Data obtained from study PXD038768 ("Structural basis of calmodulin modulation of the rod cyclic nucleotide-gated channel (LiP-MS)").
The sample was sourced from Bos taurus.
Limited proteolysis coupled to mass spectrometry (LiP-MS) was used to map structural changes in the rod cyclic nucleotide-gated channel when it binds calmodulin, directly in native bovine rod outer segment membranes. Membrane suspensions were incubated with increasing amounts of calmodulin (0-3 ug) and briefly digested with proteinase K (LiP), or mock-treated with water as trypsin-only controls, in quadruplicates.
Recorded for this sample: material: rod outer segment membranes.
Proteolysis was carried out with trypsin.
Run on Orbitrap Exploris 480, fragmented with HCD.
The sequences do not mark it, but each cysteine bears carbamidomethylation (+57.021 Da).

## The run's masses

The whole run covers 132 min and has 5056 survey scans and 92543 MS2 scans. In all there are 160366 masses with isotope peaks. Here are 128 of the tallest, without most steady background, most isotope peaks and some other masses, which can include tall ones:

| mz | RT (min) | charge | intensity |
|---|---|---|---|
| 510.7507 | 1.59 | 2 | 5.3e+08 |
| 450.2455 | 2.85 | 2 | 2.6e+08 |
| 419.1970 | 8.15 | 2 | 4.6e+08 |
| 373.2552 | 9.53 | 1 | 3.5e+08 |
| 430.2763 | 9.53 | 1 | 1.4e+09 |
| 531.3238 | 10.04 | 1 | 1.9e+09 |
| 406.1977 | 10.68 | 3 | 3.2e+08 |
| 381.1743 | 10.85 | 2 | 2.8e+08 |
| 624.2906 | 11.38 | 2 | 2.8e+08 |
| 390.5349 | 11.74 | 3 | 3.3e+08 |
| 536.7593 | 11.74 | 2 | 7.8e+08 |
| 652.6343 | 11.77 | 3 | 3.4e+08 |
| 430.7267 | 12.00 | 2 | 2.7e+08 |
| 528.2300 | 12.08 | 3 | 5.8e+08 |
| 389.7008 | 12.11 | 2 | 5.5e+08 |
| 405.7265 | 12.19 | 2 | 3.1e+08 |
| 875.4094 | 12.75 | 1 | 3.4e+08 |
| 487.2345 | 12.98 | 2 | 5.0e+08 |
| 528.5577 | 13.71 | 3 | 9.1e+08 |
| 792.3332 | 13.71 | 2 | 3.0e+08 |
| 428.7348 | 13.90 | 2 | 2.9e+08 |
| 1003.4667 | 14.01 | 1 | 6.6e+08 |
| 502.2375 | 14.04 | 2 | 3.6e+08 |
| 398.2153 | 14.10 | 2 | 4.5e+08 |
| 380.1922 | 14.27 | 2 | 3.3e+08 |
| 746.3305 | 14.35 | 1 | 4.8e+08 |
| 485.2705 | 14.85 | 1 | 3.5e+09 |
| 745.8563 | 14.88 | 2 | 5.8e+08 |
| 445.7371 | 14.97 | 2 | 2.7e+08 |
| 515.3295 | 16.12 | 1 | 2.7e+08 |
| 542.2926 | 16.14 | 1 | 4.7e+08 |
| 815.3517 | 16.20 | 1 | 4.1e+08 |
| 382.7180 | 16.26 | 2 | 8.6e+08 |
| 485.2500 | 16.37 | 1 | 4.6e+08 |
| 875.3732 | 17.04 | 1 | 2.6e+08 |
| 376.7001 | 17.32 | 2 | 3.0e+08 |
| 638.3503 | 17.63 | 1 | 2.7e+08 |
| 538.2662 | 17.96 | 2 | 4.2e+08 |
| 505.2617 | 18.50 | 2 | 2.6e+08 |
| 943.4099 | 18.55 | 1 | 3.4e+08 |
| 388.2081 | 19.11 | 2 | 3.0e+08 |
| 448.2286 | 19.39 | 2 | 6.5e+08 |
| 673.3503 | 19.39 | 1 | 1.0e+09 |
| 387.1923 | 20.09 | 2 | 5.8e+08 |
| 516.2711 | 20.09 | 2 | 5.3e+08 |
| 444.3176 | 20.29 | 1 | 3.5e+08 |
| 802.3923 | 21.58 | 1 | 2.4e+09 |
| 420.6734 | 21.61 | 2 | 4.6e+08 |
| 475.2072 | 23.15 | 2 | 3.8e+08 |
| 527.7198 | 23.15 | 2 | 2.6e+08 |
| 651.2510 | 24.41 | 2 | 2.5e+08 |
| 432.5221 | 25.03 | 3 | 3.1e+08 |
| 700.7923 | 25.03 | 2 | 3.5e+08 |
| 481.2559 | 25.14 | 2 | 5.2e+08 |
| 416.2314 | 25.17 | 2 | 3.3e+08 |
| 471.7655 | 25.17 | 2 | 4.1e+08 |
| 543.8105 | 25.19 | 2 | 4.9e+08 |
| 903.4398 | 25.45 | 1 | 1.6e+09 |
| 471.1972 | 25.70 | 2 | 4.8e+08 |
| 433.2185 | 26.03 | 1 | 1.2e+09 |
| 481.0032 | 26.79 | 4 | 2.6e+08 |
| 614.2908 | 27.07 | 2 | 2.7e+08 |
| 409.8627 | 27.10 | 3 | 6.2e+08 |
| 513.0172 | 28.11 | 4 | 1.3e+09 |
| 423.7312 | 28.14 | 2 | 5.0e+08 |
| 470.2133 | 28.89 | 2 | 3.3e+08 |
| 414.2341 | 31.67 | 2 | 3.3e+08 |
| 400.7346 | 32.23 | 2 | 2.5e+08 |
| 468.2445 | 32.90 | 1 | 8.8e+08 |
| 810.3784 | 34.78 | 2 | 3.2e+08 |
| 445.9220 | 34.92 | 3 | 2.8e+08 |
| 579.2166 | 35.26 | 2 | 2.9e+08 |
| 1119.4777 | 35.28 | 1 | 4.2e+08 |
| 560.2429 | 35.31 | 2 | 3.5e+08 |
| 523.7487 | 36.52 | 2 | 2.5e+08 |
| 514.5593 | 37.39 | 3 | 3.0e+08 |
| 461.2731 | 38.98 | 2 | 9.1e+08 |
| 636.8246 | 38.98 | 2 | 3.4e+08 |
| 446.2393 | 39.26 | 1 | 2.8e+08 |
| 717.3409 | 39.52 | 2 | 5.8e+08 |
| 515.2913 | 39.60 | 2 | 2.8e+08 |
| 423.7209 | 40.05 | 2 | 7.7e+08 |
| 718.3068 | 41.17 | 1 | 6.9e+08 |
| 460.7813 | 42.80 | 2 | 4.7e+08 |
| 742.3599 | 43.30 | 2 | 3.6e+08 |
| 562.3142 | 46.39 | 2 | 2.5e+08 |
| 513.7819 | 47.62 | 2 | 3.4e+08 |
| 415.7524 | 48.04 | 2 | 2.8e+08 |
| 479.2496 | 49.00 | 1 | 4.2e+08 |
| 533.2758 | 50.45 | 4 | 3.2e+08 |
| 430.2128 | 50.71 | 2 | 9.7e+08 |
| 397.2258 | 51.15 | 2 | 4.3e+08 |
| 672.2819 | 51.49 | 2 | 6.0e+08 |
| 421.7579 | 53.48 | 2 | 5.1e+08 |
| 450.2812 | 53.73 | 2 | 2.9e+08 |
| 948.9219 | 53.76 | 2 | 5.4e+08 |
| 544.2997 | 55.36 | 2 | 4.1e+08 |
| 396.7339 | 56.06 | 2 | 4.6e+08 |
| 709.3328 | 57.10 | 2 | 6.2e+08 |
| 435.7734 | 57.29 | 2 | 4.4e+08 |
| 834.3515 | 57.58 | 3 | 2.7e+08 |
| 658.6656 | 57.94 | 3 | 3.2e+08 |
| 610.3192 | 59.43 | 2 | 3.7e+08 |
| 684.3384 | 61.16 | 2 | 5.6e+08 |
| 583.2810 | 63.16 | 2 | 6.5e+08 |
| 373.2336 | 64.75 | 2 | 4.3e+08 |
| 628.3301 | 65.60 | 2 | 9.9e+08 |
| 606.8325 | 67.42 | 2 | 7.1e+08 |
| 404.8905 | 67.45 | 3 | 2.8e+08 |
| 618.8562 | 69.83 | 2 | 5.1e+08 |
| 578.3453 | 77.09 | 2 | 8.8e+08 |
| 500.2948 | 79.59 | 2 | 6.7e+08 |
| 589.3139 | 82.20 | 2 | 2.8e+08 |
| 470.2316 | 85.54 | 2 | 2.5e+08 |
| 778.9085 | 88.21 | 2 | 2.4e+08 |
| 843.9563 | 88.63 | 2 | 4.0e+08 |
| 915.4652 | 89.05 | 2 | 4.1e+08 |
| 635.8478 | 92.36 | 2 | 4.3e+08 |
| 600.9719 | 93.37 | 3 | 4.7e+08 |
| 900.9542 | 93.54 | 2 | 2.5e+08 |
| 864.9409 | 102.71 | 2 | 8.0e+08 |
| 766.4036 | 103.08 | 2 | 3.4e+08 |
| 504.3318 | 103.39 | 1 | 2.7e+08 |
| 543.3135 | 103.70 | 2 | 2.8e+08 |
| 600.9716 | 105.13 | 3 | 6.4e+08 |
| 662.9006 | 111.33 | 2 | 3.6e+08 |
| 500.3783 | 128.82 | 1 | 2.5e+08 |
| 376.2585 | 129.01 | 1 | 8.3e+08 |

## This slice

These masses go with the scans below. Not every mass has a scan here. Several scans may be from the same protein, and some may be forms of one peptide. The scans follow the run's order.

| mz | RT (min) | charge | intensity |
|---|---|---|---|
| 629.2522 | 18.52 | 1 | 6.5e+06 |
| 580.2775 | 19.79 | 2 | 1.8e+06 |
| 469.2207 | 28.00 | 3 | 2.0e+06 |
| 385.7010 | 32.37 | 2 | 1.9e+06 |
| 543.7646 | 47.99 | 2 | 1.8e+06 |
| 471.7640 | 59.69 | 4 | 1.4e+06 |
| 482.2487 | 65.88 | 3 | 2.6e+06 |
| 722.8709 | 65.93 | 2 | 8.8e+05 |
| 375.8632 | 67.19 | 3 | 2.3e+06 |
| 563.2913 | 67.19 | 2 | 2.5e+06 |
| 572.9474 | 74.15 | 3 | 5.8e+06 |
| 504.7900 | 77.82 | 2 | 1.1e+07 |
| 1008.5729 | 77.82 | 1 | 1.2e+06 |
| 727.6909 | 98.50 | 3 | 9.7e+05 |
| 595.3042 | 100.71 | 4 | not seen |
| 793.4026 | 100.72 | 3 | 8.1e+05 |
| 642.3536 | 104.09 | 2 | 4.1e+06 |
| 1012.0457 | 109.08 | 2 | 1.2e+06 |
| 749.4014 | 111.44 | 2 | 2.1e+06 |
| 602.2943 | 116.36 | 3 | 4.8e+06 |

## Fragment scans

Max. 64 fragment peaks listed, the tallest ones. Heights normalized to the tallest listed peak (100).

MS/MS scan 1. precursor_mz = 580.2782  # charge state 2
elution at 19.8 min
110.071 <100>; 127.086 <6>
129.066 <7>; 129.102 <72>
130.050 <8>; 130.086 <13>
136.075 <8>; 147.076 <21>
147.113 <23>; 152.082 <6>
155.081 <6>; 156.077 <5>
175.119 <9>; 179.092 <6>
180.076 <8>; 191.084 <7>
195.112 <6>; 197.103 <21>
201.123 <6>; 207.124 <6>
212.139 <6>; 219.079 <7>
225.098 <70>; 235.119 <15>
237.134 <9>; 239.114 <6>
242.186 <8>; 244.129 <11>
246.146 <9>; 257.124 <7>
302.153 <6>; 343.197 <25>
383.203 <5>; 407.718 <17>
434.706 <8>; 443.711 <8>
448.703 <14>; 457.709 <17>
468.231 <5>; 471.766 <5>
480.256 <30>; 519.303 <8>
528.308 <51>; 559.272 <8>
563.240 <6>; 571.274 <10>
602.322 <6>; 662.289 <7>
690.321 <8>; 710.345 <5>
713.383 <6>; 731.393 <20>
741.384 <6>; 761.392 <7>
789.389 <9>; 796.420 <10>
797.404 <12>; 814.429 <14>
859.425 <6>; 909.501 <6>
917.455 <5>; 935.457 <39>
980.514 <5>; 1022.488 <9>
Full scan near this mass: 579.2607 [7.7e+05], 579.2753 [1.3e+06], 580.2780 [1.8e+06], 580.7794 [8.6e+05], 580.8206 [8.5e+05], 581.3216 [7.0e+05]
Ions assigned: 147.076 = y(1) +Q; 246.146 = y(2) +V; 383.203 = y(3) +H; 480.256 = y(4) +P; 710.345 = y(6) +ET; 935.457 = y(8) +PQ; 468.231 = y(8)^2+; 1022.488 = y(9) +S; 225.098 = b(2) +HS; 457.709 = b(8)^2+; 129.066 = y(1)-18; 130.050 = y(1)-17; 662.289 = b(6)-18; 448.703 = b(8)-18^2+; 197.103 = a(2); 571.274 = parent-18^2+; 207.124 = int. PH-28; 235.119 = int. PH; 237.134 = int. HV; 690.321 = int. PQETPH; 110.071 = immonium H
Assignment: HSPQETPHVQ
Certainty: 99%
Source protein: Ciliary neurotrophic factor receptor subunit alpha (CNTFR, F1MLR4)

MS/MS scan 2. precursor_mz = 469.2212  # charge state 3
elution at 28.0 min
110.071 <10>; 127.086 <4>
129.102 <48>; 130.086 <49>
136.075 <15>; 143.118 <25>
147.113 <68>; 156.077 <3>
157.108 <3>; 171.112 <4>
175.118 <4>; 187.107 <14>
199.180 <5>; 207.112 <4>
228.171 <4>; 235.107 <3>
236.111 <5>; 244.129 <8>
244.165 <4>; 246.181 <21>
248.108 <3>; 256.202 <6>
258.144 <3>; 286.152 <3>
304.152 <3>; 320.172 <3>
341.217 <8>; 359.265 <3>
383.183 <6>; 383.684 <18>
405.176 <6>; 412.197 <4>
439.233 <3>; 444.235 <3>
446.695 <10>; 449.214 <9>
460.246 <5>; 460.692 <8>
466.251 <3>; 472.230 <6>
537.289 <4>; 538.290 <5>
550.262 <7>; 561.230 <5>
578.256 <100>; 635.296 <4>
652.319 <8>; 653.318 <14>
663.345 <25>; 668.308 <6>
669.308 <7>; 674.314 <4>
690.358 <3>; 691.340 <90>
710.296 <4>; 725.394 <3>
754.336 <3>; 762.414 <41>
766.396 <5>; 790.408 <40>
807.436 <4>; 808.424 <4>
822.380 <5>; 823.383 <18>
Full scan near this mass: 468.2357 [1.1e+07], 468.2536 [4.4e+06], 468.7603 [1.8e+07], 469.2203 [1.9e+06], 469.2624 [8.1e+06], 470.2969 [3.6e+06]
Ions assigned: 147.113 = y(1) +K; 207.112 = y(3)^2+ +HE; 286.152 = b(2) +RE; 472.230 = b(3) +W; 635.296 = b(4) +Y; 446.695 = b(6)^2+ +QE; 129.102 = y(1)-18; 130.086 = y(1)-17; 258.144 = y(2)-18; 754.336 = y(6)-17; 444.235 = a(3); 110.071 = immonium H; 136.075 = immonium Y
Assignment: REWYQETHEK
Certainty: 98%
Source protein: Microtubule associated protein 1B (MAP1B, A0A3Q1MTY6)

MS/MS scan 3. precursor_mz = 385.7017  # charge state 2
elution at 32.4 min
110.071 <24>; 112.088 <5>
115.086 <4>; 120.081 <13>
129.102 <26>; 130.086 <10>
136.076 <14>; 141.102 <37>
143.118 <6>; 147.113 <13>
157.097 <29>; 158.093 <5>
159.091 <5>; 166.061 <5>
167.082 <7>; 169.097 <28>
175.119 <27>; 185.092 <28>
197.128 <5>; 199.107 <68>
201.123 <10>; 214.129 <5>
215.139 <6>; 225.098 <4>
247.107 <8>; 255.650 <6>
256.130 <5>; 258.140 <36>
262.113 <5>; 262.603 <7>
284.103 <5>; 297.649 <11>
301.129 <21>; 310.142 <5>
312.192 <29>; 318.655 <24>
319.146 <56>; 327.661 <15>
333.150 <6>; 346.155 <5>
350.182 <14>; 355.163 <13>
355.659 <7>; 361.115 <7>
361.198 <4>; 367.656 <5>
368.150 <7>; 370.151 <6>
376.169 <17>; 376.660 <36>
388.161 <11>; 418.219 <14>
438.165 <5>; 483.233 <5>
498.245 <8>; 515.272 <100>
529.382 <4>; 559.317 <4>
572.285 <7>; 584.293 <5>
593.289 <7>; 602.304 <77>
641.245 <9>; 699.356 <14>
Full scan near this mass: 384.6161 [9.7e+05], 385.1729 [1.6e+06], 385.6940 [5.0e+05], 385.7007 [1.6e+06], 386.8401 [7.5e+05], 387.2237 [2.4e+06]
Ions assigned: 175.119 = y(1) +R; 361.198 = y(2) +W; 418.219 = y(3) +G; 515.272 = y(4) +P; 258.140 = y(4)^2+; 602.304 = y(5) +S; 699.356 = y(6) +P; 350.182 = y(6)^2+; 169.097 = b(2) +AP; 256.130 = b(3) +S; 158.093 = y(1)-17; 498.245 = y(4)-17; 584.293 = y(5)-18; 141.102 = a(2); 112.088 = immonium R-17; 159.091 = immonium W
Assignment: APSPGWR
Certainty: 99%
Source protein: Acyl-coenzyme A thioesterase MBLAC2 (MBLAC2, A5PJT0)

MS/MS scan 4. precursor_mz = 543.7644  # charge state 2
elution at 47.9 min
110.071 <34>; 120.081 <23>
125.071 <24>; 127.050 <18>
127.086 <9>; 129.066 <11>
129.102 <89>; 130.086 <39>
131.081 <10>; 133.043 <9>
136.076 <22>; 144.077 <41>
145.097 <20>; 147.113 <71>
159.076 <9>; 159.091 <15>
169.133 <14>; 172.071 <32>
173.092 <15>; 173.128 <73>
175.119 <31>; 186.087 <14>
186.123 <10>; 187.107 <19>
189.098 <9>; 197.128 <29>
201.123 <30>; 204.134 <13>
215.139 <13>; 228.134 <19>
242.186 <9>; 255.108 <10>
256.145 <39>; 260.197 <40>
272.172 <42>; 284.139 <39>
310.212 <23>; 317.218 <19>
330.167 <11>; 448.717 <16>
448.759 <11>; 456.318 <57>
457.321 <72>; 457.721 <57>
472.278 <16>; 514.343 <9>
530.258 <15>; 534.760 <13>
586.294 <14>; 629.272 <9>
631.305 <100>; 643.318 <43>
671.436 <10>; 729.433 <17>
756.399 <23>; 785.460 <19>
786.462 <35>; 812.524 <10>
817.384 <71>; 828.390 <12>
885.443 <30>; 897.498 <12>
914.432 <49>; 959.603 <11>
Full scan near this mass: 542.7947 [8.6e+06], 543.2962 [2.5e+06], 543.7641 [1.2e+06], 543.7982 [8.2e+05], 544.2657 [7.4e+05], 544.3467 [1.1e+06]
Ions assigned: 175.119 = y(1) +R; 272.172 = y(2) +P; 530.258 = y(4) +EE; 631.305 = y(5) +T; 817.384 = y(6) +W; 914.432 = y(7) +P; 457.721 = y(7)^2+; 173.092 = b(2) +AT; 448.717 = y(7)-18^2+; 145.097 = a(2); 534.760 = parent-18^2+; 159.091 = immonium W
Assignment: ATPWTEEPR
Certainty: 99%
Source protein: Ciliary neurotrophic factor receptor subunit alpha (CNTFR, F1MLR4)

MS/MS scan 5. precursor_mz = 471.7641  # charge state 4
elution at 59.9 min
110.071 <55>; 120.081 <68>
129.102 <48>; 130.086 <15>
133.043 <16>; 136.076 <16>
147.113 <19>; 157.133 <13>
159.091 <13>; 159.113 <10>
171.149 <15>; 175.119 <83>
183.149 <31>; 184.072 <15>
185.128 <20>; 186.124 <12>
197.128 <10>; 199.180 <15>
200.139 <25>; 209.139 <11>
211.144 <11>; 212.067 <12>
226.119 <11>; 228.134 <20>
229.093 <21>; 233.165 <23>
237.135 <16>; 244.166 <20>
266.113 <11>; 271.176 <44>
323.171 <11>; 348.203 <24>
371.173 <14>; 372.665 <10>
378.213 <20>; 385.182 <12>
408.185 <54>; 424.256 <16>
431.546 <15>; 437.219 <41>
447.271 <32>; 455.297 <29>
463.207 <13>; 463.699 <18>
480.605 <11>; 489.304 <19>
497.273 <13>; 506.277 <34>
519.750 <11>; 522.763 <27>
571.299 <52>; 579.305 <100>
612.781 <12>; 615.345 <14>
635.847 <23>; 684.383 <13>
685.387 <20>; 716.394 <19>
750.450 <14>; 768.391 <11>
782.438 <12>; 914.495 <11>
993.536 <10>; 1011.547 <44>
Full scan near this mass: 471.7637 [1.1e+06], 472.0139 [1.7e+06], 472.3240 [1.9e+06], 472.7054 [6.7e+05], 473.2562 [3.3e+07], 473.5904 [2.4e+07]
Ions assigned: 147.113 = y(1) +K; 244.166 = y(2) +P; 615.345 = y(5) +ENK; 716.394 = y(6) +T; 914.495 = y(8) +PT; 1011.547 = y(9) +P; 506.277 = y(9)^2+; 229.093 = b(2) +NN; 129.102 = y(1)-18; 130.086 = y(1)-17; 993.536 = y(9)-18; 497.273 = y(9)-18^2+; 212.067 = b(2)-17; 110.071 = immonium H
Assignment: NNVVPIHVPPTTENKPK
Certainty: 90%
Source protein: Ras-related protein Rab-11A (RAB11A, Q2TA29)

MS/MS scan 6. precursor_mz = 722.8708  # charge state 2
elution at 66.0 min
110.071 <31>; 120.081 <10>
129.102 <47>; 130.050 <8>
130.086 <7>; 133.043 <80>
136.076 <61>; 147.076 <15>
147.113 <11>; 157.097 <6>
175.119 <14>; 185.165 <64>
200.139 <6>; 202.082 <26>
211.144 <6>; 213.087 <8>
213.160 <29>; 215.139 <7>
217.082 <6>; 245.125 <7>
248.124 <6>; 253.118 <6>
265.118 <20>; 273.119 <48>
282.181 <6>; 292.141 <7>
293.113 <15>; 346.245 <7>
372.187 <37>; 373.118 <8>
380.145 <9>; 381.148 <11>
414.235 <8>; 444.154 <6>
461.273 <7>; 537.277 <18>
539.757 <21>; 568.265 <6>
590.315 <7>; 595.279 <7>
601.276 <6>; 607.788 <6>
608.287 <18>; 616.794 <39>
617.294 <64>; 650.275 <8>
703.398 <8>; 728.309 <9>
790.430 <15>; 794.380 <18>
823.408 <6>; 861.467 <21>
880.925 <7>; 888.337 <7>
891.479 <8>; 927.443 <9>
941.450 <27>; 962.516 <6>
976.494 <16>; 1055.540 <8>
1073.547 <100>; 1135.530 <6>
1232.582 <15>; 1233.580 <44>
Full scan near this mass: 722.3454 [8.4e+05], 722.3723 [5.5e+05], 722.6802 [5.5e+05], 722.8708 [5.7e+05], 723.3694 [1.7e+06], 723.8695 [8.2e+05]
Ions assigned: 175.119 = y(1) +R; 794.380 = y(7); 941.450 = y(8) +F; 539.757 = y(9)^2+ +H; 1135.530 = y(10) +G; 568.265 = y(10)^2+; 1232.582 = y(11) +P; 616.794 = y(11)^2+; 213.160 = b(2) +VL; 607.788 = y(11)-18^2+; 608.287 = y(11)-17^2+; 185.165 = a(2); 292.141 = int. PGH; 110.071 = immonium H; 120.081 = immonium F
Assignment: VLPGHFNTFGAER
Certainty: 99%
Source protein: Acyl-coenzyme A thioesterase MBLAC2 (MBLAC2, A5PJT0)

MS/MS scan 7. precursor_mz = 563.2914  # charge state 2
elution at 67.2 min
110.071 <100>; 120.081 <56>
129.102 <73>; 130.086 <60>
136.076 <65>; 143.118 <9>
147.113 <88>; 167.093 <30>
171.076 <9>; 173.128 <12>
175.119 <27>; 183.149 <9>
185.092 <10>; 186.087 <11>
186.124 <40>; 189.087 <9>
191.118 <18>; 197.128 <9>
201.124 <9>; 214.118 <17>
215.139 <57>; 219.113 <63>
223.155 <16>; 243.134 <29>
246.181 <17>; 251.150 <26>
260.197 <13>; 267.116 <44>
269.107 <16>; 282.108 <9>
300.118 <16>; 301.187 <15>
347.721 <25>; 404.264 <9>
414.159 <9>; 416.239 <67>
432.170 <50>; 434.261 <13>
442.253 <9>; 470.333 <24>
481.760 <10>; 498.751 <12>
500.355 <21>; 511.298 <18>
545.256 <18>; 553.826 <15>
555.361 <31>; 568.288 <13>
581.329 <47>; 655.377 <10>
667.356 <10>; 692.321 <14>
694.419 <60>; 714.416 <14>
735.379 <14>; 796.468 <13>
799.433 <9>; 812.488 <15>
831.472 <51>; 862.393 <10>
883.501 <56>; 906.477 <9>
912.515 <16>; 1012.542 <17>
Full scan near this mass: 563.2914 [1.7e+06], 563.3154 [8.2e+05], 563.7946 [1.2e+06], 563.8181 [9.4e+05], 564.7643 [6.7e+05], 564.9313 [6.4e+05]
Ions assigned: 147.113 = y(1) +K; 246.181 = y(2) +V; 434.261 = y(4) +ST; 581.329 = y(5) +F; 694.419 = y(6) +L; 831.472 = y(7) +H; 416.239 = y(7)^2+; 481.760 = y(8)^2+ +M; 432.170 = b(3) +YMH; 545.256 = b(4) +L; 692.321 = b(5) +F; 129.102 = y(1)-18; 130.086 = y(1)-17; 414.159 = b(3)-18; 862.393 = b(7)-18; 267.116 = a(2); 171.076 = int. ST-18; 173.128 = int. TV-28; 189.087 = int. ST; 201.124 = int. TV; 223.155 = int. HL-28; 251.150 = int. HL; 269.107 = int. MH; 110.071 = immonium H; 120.081 = immonium F; 136.076 = immonium Y
Assignment: YMHLFSTVK
Certainty: 99%
Source protein: Ciliary neurotrophic factor receptor subunit alpha (CNTFR, F1MLR4)

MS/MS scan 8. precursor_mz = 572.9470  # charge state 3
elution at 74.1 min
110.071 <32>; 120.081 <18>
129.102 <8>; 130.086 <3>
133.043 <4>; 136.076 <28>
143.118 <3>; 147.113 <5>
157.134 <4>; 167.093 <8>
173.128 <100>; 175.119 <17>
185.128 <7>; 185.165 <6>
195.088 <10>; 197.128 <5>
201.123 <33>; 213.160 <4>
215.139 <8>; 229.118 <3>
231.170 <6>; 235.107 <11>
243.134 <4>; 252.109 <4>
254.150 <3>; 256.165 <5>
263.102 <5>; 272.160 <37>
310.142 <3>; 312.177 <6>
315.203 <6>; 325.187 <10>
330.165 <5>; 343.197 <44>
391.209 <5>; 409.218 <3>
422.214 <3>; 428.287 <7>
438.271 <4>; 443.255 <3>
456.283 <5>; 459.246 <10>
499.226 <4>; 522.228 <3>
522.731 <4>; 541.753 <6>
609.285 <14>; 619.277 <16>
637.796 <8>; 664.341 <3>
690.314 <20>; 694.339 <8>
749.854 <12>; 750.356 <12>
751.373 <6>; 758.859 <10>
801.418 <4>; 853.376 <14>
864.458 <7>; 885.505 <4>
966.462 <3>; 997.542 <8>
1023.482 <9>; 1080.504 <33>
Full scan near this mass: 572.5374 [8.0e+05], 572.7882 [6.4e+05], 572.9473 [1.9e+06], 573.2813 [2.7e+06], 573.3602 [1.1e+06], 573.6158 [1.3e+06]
Ions assigned: 175.119 = y(1) +R; 312.177 = y(2) +H; 459.246 = y(3) +F; 619.277 = y(4) +C; 310.142 = y(4)^2+; 690.314 = y(5) +A; 853.376 = y(6) +Y; 966.462 = y(7) +L; 1023.482 = y(8) +G; 1080.504 = y(9) +G; 609.285 = y(10)^2+ +H; 637.796 = y(11)^2+ +G; 758.859 = y(13)^2+ +EL; 201.123 = b(2) +SL; 330.165 = b(3) +E; 443.255 = b(4) +L; 751.373 = b(8); 864.458 = b(9) +L; 749.854 = y(13)-18^2+; 173.128 = a(2); 167.093 = int. GH-28; 195.088 = int. GH; 215.139 = int. LE-28; 235.107 = int. YA; 243.134 = int. LE; 252.109 = int. GHG; 110.071 = immonium H; 120.081 = immonium F; 133.043 = immonium C(cam); 136.076 = immonium Y; 750.356 = y(13)-18^2+ M+1
Assignment: SLELGHGGLYACFHR
Certainty: 99%
Source protein: Ciliary neurotrophic factor receptor subunit alpha (CNTFR, F1MLR4)

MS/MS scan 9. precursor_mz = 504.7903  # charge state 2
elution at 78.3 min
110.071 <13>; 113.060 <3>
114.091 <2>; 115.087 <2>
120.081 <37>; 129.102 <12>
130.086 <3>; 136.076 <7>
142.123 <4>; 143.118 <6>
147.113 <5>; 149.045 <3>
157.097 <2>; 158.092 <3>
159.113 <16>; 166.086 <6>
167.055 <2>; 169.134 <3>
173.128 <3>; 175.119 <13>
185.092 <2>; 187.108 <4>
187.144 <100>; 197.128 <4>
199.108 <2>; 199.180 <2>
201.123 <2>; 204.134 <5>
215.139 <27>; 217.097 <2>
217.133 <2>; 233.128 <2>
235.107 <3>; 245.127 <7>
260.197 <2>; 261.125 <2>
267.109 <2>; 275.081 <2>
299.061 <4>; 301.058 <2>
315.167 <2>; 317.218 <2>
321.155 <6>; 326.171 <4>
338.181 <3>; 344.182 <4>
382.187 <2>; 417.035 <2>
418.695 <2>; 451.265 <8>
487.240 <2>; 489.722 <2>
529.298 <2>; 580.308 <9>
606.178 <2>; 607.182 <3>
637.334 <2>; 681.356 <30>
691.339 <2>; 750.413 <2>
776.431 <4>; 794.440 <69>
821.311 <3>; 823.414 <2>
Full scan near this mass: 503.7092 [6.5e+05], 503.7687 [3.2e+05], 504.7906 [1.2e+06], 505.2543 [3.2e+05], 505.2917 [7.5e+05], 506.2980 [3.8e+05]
Ions assigned: 175.119 = y(1) +R; 338.181 = y(2) +Y; 451.265 = y(3) +I; 580.308 = y(4) +E; 681.356 = y(5) +T; 794.440 = y(6) +L; 215.139 = b(2) +TI; 158.092 = y(1)-17; 321.155 = y(2)-17; 776.431 = y(6)-18; 197.128 = b(2)-18; 187.144 = a(2); 326.171 = int. LTE-18; 344.182 = int. LTE; 136.076 = immonium Y
Assignment: TILTEIYR
Certainty: 99%
Source protein: Ras-related protein Rab-11A (RAB11A, Q2TA29)

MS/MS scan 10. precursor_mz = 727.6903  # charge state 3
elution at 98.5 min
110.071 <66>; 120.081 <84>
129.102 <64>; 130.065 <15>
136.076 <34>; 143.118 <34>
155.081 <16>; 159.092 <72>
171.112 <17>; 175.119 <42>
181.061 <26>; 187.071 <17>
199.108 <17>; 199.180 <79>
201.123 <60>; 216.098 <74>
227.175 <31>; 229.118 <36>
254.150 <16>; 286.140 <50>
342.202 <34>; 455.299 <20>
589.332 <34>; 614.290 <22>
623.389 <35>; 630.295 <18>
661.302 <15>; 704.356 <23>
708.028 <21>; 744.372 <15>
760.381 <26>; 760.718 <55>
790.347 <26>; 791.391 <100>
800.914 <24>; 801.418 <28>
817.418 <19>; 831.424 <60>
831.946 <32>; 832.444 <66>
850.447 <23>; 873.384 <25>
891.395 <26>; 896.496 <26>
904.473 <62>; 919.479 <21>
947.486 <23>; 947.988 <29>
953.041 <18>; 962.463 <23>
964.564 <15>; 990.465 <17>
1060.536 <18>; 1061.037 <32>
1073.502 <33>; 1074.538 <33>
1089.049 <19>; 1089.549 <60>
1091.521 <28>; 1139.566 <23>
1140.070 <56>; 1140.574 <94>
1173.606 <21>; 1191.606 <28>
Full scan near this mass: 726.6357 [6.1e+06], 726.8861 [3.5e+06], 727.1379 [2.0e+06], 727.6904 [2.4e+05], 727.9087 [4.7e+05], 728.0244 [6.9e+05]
Ions assigned: 175.119 = y(1) +R; 589.332 = y(5); 704.356 = y(6) +D; 791.391 = y(7) +S; 904.473 = y(8) +L; 1191.606 = y(10) +TW; 661.302 = b(6); 790.347 = b(7) +E; 891.395 = b(8) +T; 990.465 = b(9) +V; 1091.521 = b(10) +T; 873.384 = b(8)-18; 1073.502 = b(10)-18; 630.295 = b(11)-18^2+; 962.463 = a(9); 120.081 = immonium F; 159.092 = immonium W
Assignment: ARGDNFETVTWLSDSEVVR
Certainty: 99%
Source protein: Acyl-coenzyme A thioesterase MBLAC2 (MBLAC2, A5PJT0)

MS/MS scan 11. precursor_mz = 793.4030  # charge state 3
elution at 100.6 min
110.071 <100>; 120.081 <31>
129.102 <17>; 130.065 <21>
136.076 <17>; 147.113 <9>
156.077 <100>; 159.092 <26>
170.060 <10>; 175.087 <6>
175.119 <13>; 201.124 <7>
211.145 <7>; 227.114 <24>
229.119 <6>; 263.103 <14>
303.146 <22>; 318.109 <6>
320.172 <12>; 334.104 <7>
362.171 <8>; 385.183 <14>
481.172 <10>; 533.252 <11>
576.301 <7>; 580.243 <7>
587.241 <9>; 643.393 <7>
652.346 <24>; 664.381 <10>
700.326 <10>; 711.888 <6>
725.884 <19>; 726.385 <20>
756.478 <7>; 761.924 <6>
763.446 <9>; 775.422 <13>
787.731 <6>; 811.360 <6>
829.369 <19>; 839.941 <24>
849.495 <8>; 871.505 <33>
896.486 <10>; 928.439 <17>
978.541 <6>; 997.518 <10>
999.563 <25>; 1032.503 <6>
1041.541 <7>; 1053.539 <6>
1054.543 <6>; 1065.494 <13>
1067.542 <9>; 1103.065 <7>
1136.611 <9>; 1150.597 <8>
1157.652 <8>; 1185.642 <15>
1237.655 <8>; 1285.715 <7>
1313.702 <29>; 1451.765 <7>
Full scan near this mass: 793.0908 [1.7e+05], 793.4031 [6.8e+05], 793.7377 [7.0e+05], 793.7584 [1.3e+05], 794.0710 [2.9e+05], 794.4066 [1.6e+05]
Ions assigned: 156.077 = y(1) +H; 227.114 = y(2) +A; 385.183 = y(4) +GT; 587.241 = y(6) +SD; 700.326 = y(7) +L; 829.369 = y(8) +E; 928.439 = y(9) +V; 1065.494 = y(10) +H; 533.252 = y(10)^2+; 320.172 = b(2) +YR; 643.393 = b(5) +PLI; 756.478 = b(6) +L; 871.505 = b(7) +D; 999.563 = b(8) +Q; 1185.642 = b(9) +W; 1313.702 = b(10) +Q; 725.884 = b(11)^2+ +H; 775.422 = b(12)^2+ +V; 839.941 = b(13)^2+ +E; 896.486 = b(14)^2+ +L; 997.518 = b(16)^2+ +SD; 811.360 = y(8)-18; 303.146 = b(2)-17; 1067.542 = b(18)-18^2+; 1103.065 = b(19)-18^2+; 1157.652 = a(9); 1285.715 = a(10); 787.731 = parent-17^3+; 201.124 = int. LS; 211.145 = int. PL; 229.119 = int. LD; 110.071 = immonium H; 136.076 = immonium Y; 159.092 = immonium W; 726.385 = b(11)^2+ M+1
Assignment: YRPLILDQWQHVELSDGTAH
Certainty: 99%
Source protein: Ciliary neurotrophic factor receptor subunit alpha (CNTFR, F1MLR4)

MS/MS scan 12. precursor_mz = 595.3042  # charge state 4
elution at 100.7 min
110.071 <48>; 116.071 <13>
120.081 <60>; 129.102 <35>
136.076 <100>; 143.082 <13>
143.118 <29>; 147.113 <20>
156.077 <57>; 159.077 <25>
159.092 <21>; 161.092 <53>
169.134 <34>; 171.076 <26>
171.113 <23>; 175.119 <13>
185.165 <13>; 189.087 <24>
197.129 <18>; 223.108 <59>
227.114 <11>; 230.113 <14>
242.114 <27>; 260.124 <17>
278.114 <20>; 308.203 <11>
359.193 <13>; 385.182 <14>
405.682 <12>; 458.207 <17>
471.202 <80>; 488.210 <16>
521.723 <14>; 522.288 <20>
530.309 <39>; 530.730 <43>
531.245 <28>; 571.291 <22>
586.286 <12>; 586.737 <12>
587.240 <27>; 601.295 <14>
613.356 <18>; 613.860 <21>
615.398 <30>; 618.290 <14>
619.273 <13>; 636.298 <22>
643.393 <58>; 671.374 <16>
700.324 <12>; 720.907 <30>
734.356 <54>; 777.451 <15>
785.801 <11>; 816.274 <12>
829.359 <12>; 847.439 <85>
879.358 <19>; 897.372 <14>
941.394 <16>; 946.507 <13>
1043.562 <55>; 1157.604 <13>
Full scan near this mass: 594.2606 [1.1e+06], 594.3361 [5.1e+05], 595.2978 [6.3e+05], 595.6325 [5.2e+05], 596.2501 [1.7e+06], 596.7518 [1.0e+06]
Same neutral mass as scan 11, in a different charge state and at about the same time. The peaks in common include scan 11's b(5), y(1), y(2), y(4), y(6), y(7) and y(8).
Ions assigned: 156.077 = y(1) +H; 227.114 = y(2) +A; 385.182 = y(4) +GT; 587.240 = y(6) +SD; 700.324 = y(7) +L; 829.359 = y(8) +E; 530.309 = b(4); 643.393 = b(5) +I; 615.398 = a(5); 230.113 = int. GTA; 110.071 = immonium H; 136.076 = immonium Y; 159.092 = immonium W
Assignment: YRPLILDQWQHVELSDGTAH
Certainty: 90%
Source protein: Ciliary neurotrophic factor receptor subunit alpha (CNTFR, F1MLR4)

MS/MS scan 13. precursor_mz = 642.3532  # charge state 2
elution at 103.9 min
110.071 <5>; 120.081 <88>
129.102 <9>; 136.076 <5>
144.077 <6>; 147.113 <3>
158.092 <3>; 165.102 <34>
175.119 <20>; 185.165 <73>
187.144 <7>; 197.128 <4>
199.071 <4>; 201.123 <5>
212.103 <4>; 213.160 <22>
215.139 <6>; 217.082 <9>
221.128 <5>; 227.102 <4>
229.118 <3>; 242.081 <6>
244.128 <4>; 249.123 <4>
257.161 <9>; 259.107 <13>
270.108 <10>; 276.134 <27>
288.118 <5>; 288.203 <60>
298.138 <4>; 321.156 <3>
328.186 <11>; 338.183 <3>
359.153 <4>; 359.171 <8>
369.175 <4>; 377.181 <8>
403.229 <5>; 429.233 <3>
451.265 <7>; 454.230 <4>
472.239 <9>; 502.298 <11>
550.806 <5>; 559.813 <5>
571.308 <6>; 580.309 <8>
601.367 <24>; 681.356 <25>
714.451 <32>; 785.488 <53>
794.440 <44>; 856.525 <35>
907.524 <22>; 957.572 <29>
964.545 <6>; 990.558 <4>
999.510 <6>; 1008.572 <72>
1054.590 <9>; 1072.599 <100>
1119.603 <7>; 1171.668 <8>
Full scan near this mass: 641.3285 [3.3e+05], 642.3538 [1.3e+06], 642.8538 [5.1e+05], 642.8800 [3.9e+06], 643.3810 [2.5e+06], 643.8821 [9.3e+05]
Relative to scan 9, the neutral mass is about 275.13 Da heavier. Recurring here: that scan's y(1), y(2), y(3), y(4), y(5) and y(6).
Ions assigned: 175.119 = y(1) +R; 338.183 = y(2) +Y; 451.265 = y(3) +I; 580.309 = y(4) +E; 681.356 = y(5) +T; 794.440 = y(6) +L; 907.524 = y(7) +I; 1008.572 = y(8) +T; 276.134 = b(2) +FQ; 377.181 = b(3) +T; 158.092 = y(1)-17; 321.156 = y(2)-17; 990.558 = y(8)-18; 1119.603 = y(9)-17; 559.813 = y(9)-18^2+; 259.107 = b(2)-17; 359.171 = b(3)-18; 120.081 = immonium F; 136.076 = immonium Y
Assignment: FQTILTEIYR
Certainty: 99%
Source protein: Ras-related protein Rab-11A (RAB11A, Q2TA29)

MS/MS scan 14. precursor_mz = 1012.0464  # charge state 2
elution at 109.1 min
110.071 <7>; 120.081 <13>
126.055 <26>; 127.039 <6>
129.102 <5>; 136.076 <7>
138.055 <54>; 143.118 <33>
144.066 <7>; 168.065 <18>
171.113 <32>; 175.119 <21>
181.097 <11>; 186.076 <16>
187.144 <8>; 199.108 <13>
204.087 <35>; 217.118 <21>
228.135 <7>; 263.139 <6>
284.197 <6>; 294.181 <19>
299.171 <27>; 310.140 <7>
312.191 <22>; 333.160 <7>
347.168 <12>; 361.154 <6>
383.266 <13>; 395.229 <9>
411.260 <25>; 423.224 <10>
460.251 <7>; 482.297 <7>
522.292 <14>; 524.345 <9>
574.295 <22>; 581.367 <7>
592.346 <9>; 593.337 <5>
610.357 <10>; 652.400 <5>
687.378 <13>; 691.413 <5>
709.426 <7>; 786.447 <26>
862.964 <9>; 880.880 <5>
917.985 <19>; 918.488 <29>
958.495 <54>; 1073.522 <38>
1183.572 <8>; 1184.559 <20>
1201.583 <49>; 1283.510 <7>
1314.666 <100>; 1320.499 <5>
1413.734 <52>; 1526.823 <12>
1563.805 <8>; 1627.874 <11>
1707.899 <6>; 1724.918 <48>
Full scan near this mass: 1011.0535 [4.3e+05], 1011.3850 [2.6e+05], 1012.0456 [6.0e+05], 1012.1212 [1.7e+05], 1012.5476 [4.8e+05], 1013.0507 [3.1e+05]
Ions assigned: 175.119 = y(1) +R; 347.168 = y(3) +GD; 460.251 = y(4) +L; 574.295 = y(5) +N; 687.378 = y(6) +I; 786.447 = y(7) +V; 958.495 = y(9) +GD; 1073.522 = y(10) +D; 1201.583 = y(11) +Q; 1314.666 = y(12) +L; 1413.734 = y(13) +V; 1526.823 = y(14) +L; 1627.874 = y(15) +T; 1724.918 = y(16) +P; 862.964 = y(16)^2+; 171.113 = b(2) +AV; 299.171 = b(3) +Q; 610.357 = b(6) +PTL; 709.426 = b(7) +V; 1183.572 = y(11)-18; 1184.559 = y(11)-17; 1707.899 = y(16)-17; 917.985 = y(17)-18^2+; 592.346 = b(6)-18; 691.413 = b(7)-18; 143.118 = a(2); 181.097 = int. PT-18; 199.108 = int. PT; 228.135 = int. VQ; 294.181 = int. PTL-18; 312.191 = int. PTL; 411.260 = int. PTLV; 524.345 = int. PTLVL; 652.400 = int. PTLVLQ; 918.488 = y(17)-18^2+ M+1
Assignment: AVQPTLVLQDGDVINLGDR
Certainty: 99%
Source protein: Acyl-coenzyme A thioesterase MBLAC2 (MBLAC2, A5PJT0)

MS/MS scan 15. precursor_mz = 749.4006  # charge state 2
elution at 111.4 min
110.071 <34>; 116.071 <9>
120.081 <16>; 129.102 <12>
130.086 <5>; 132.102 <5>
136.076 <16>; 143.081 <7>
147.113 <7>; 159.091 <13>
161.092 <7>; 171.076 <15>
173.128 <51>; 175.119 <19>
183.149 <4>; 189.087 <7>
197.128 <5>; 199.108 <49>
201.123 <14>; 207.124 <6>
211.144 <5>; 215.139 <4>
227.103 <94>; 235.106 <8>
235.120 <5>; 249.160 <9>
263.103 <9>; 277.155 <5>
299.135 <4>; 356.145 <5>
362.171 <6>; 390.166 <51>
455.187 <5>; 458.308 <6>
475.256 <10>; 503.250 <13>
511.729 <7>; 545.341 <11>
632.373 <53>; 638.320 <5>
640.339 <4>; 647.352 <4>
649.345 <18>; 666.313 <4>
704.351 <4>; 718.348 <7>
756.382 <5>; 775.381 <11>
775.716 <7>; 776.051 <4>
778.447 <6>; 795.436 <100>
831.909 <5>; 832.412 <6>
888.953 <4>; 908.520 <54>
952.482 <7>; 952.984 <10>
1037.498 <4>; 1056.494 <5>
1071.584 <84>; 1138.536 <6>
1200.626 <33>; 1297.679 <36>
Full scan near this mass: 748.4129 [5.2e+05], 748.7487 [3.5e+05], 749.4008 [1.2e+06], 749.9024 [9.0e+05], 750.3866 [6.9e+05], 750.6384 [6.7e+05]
Ions assigned: 175.119 = y(1) +R; 458.308 = y(4) +GLL; 545.341 = y(5) +S; 632.373 = y(6) +S; 795.436 = y(7) +Y; 908.520 = y(8) +L; 1071.584 = y(9) +Y; 1200.626 = y(10) +E; 1297.679 = y(11) +P; 649.345 = y(11)^2+; 201.123 = b(2) +SL; 640.339 = y(11)-18^2+; 173.128 = a(2); 183.149 = int. LP-28; 199.108 = int. PE-28; 211.144 = int. LP; 227.103 = int. PE; 249.160 = int. YL-28; 277.155 = int. YL; 390.166 = int. PEY; 503.250 = int. LPEY; 666.313 = int. PEYLY; 136.076 = immonium Y
Assignment: SLPEYLYSSGLLR
Certainty: 99%
Source protein: Acyl-coenzyme A thioesterase MBLAC2 (MBLAC2, A5PJT0)

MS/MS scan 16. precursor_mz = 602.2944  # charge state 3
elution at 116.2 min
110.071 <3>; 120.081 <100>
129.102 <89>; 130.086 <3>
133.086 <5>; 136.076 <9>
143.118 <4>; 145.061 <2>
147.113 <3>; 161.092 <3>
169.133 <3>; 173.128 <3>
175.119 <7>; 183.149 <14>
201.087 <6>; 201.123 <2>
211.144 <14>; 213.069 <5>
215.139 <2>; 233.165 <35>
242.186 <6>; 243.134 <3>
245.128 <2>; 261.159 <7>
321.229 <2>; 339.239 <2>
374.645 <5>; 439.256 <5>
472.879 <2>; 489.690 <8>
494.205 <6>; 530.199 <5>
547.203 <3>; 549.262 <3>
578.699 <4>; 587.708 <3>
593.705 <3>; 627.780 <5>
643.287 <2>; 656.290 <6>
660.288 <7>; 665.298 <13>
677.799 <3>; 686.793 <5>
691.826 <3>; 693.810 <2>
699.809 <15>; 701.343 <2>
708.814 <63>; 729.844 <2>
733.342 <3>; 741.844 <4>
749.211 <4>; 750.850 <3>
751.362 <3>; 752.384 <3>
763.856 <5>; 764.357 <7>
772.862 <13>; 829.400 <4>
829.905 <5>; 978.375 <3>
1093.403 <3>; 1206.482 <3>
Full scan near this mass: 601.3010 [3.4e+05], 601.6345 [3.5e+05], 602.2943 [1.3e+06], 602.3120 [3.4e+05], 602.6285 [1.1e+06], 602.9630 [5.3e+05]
Ions assigned: no ion series assigned
Assignment: no peptide assigned

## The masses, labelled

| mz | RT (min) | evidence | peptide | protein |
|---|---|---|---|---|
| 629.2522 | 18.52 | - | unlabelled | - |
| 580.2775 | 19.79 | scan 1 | HSPQETPHVQ | CNTFR |
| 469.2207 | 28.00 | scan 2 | REWYQETHEK | MAP1B |
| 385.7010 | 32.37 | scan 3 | APSPGWR | MBLAC2 |
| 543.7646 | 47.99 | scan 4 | ATPWTEEPR | CNTFR |
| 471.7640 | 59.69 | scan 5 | NNVVPIHVPPTTENKPK | RAB11A |
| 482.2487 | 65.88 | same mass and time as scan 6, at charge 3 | VLPGHFNTFGAER | MBLAC2 |
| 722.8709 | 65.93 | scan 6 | VLPGHFNTFGAER | MBLAC2 |
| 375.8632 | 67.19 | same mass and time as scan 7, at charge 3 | YMHLFSTVK | CNTFR |
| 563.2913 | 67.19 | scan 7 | YMHLFSTVK | CNTFR |
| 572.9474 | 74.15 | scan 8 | SLELGHGGLYACFHR | CNTFR |
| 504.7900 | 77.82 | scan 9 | TILTEIYR | RAB11A |
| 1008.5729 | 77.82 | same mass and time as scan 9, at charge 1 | TILTEIYR | RAB11A |
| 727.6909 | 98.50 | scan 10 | ARGDNFETVTWLSDSEVVR | MBLAC2 |
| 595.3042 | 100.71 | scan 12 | YRPLILDQWQHVELSDGTAH | CNTFR |
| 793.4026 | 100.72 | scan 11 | YRPLILDQWQHVELSDGTAH | CNTFR |
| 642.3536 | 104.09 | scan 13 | FQTILTEIYR | RAB11A |
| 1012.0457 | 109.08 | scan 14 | AVQPTLVLQDGDVINLGDR | MBLAC2 |
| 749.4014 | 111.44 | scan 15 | SLPEYLYSSGLLR | MBLAC2 |
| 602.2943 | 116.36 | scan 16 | unlabelled | - |

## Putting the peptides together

- Scans 1, 4, 7, 8, 11 and 12: 5 peptides of Ciliary neurotrophic factor receptor subunit alpha (CNTFR, F1MLR4). These scans cover residues 120-129, 173-187, 263-271, 341-360 and 394-402 of its 467 residues.
- Scans 3, 6, 10, 14 and 15: 5 peptides of Acyl-coenzyme A thioesterase MBLAC2 (MBLAC2, A5PJT0). These scans cover residues 52-64, 109-134, 142-160 and 227-239 of its 279 residues.
- Scans 5, 9 and 13: 3 peptides of Ras-related protein Rab-11A (RAB11A, Q2TA29). These scans cover residues 165-174 and 193-209 of its 216 residues.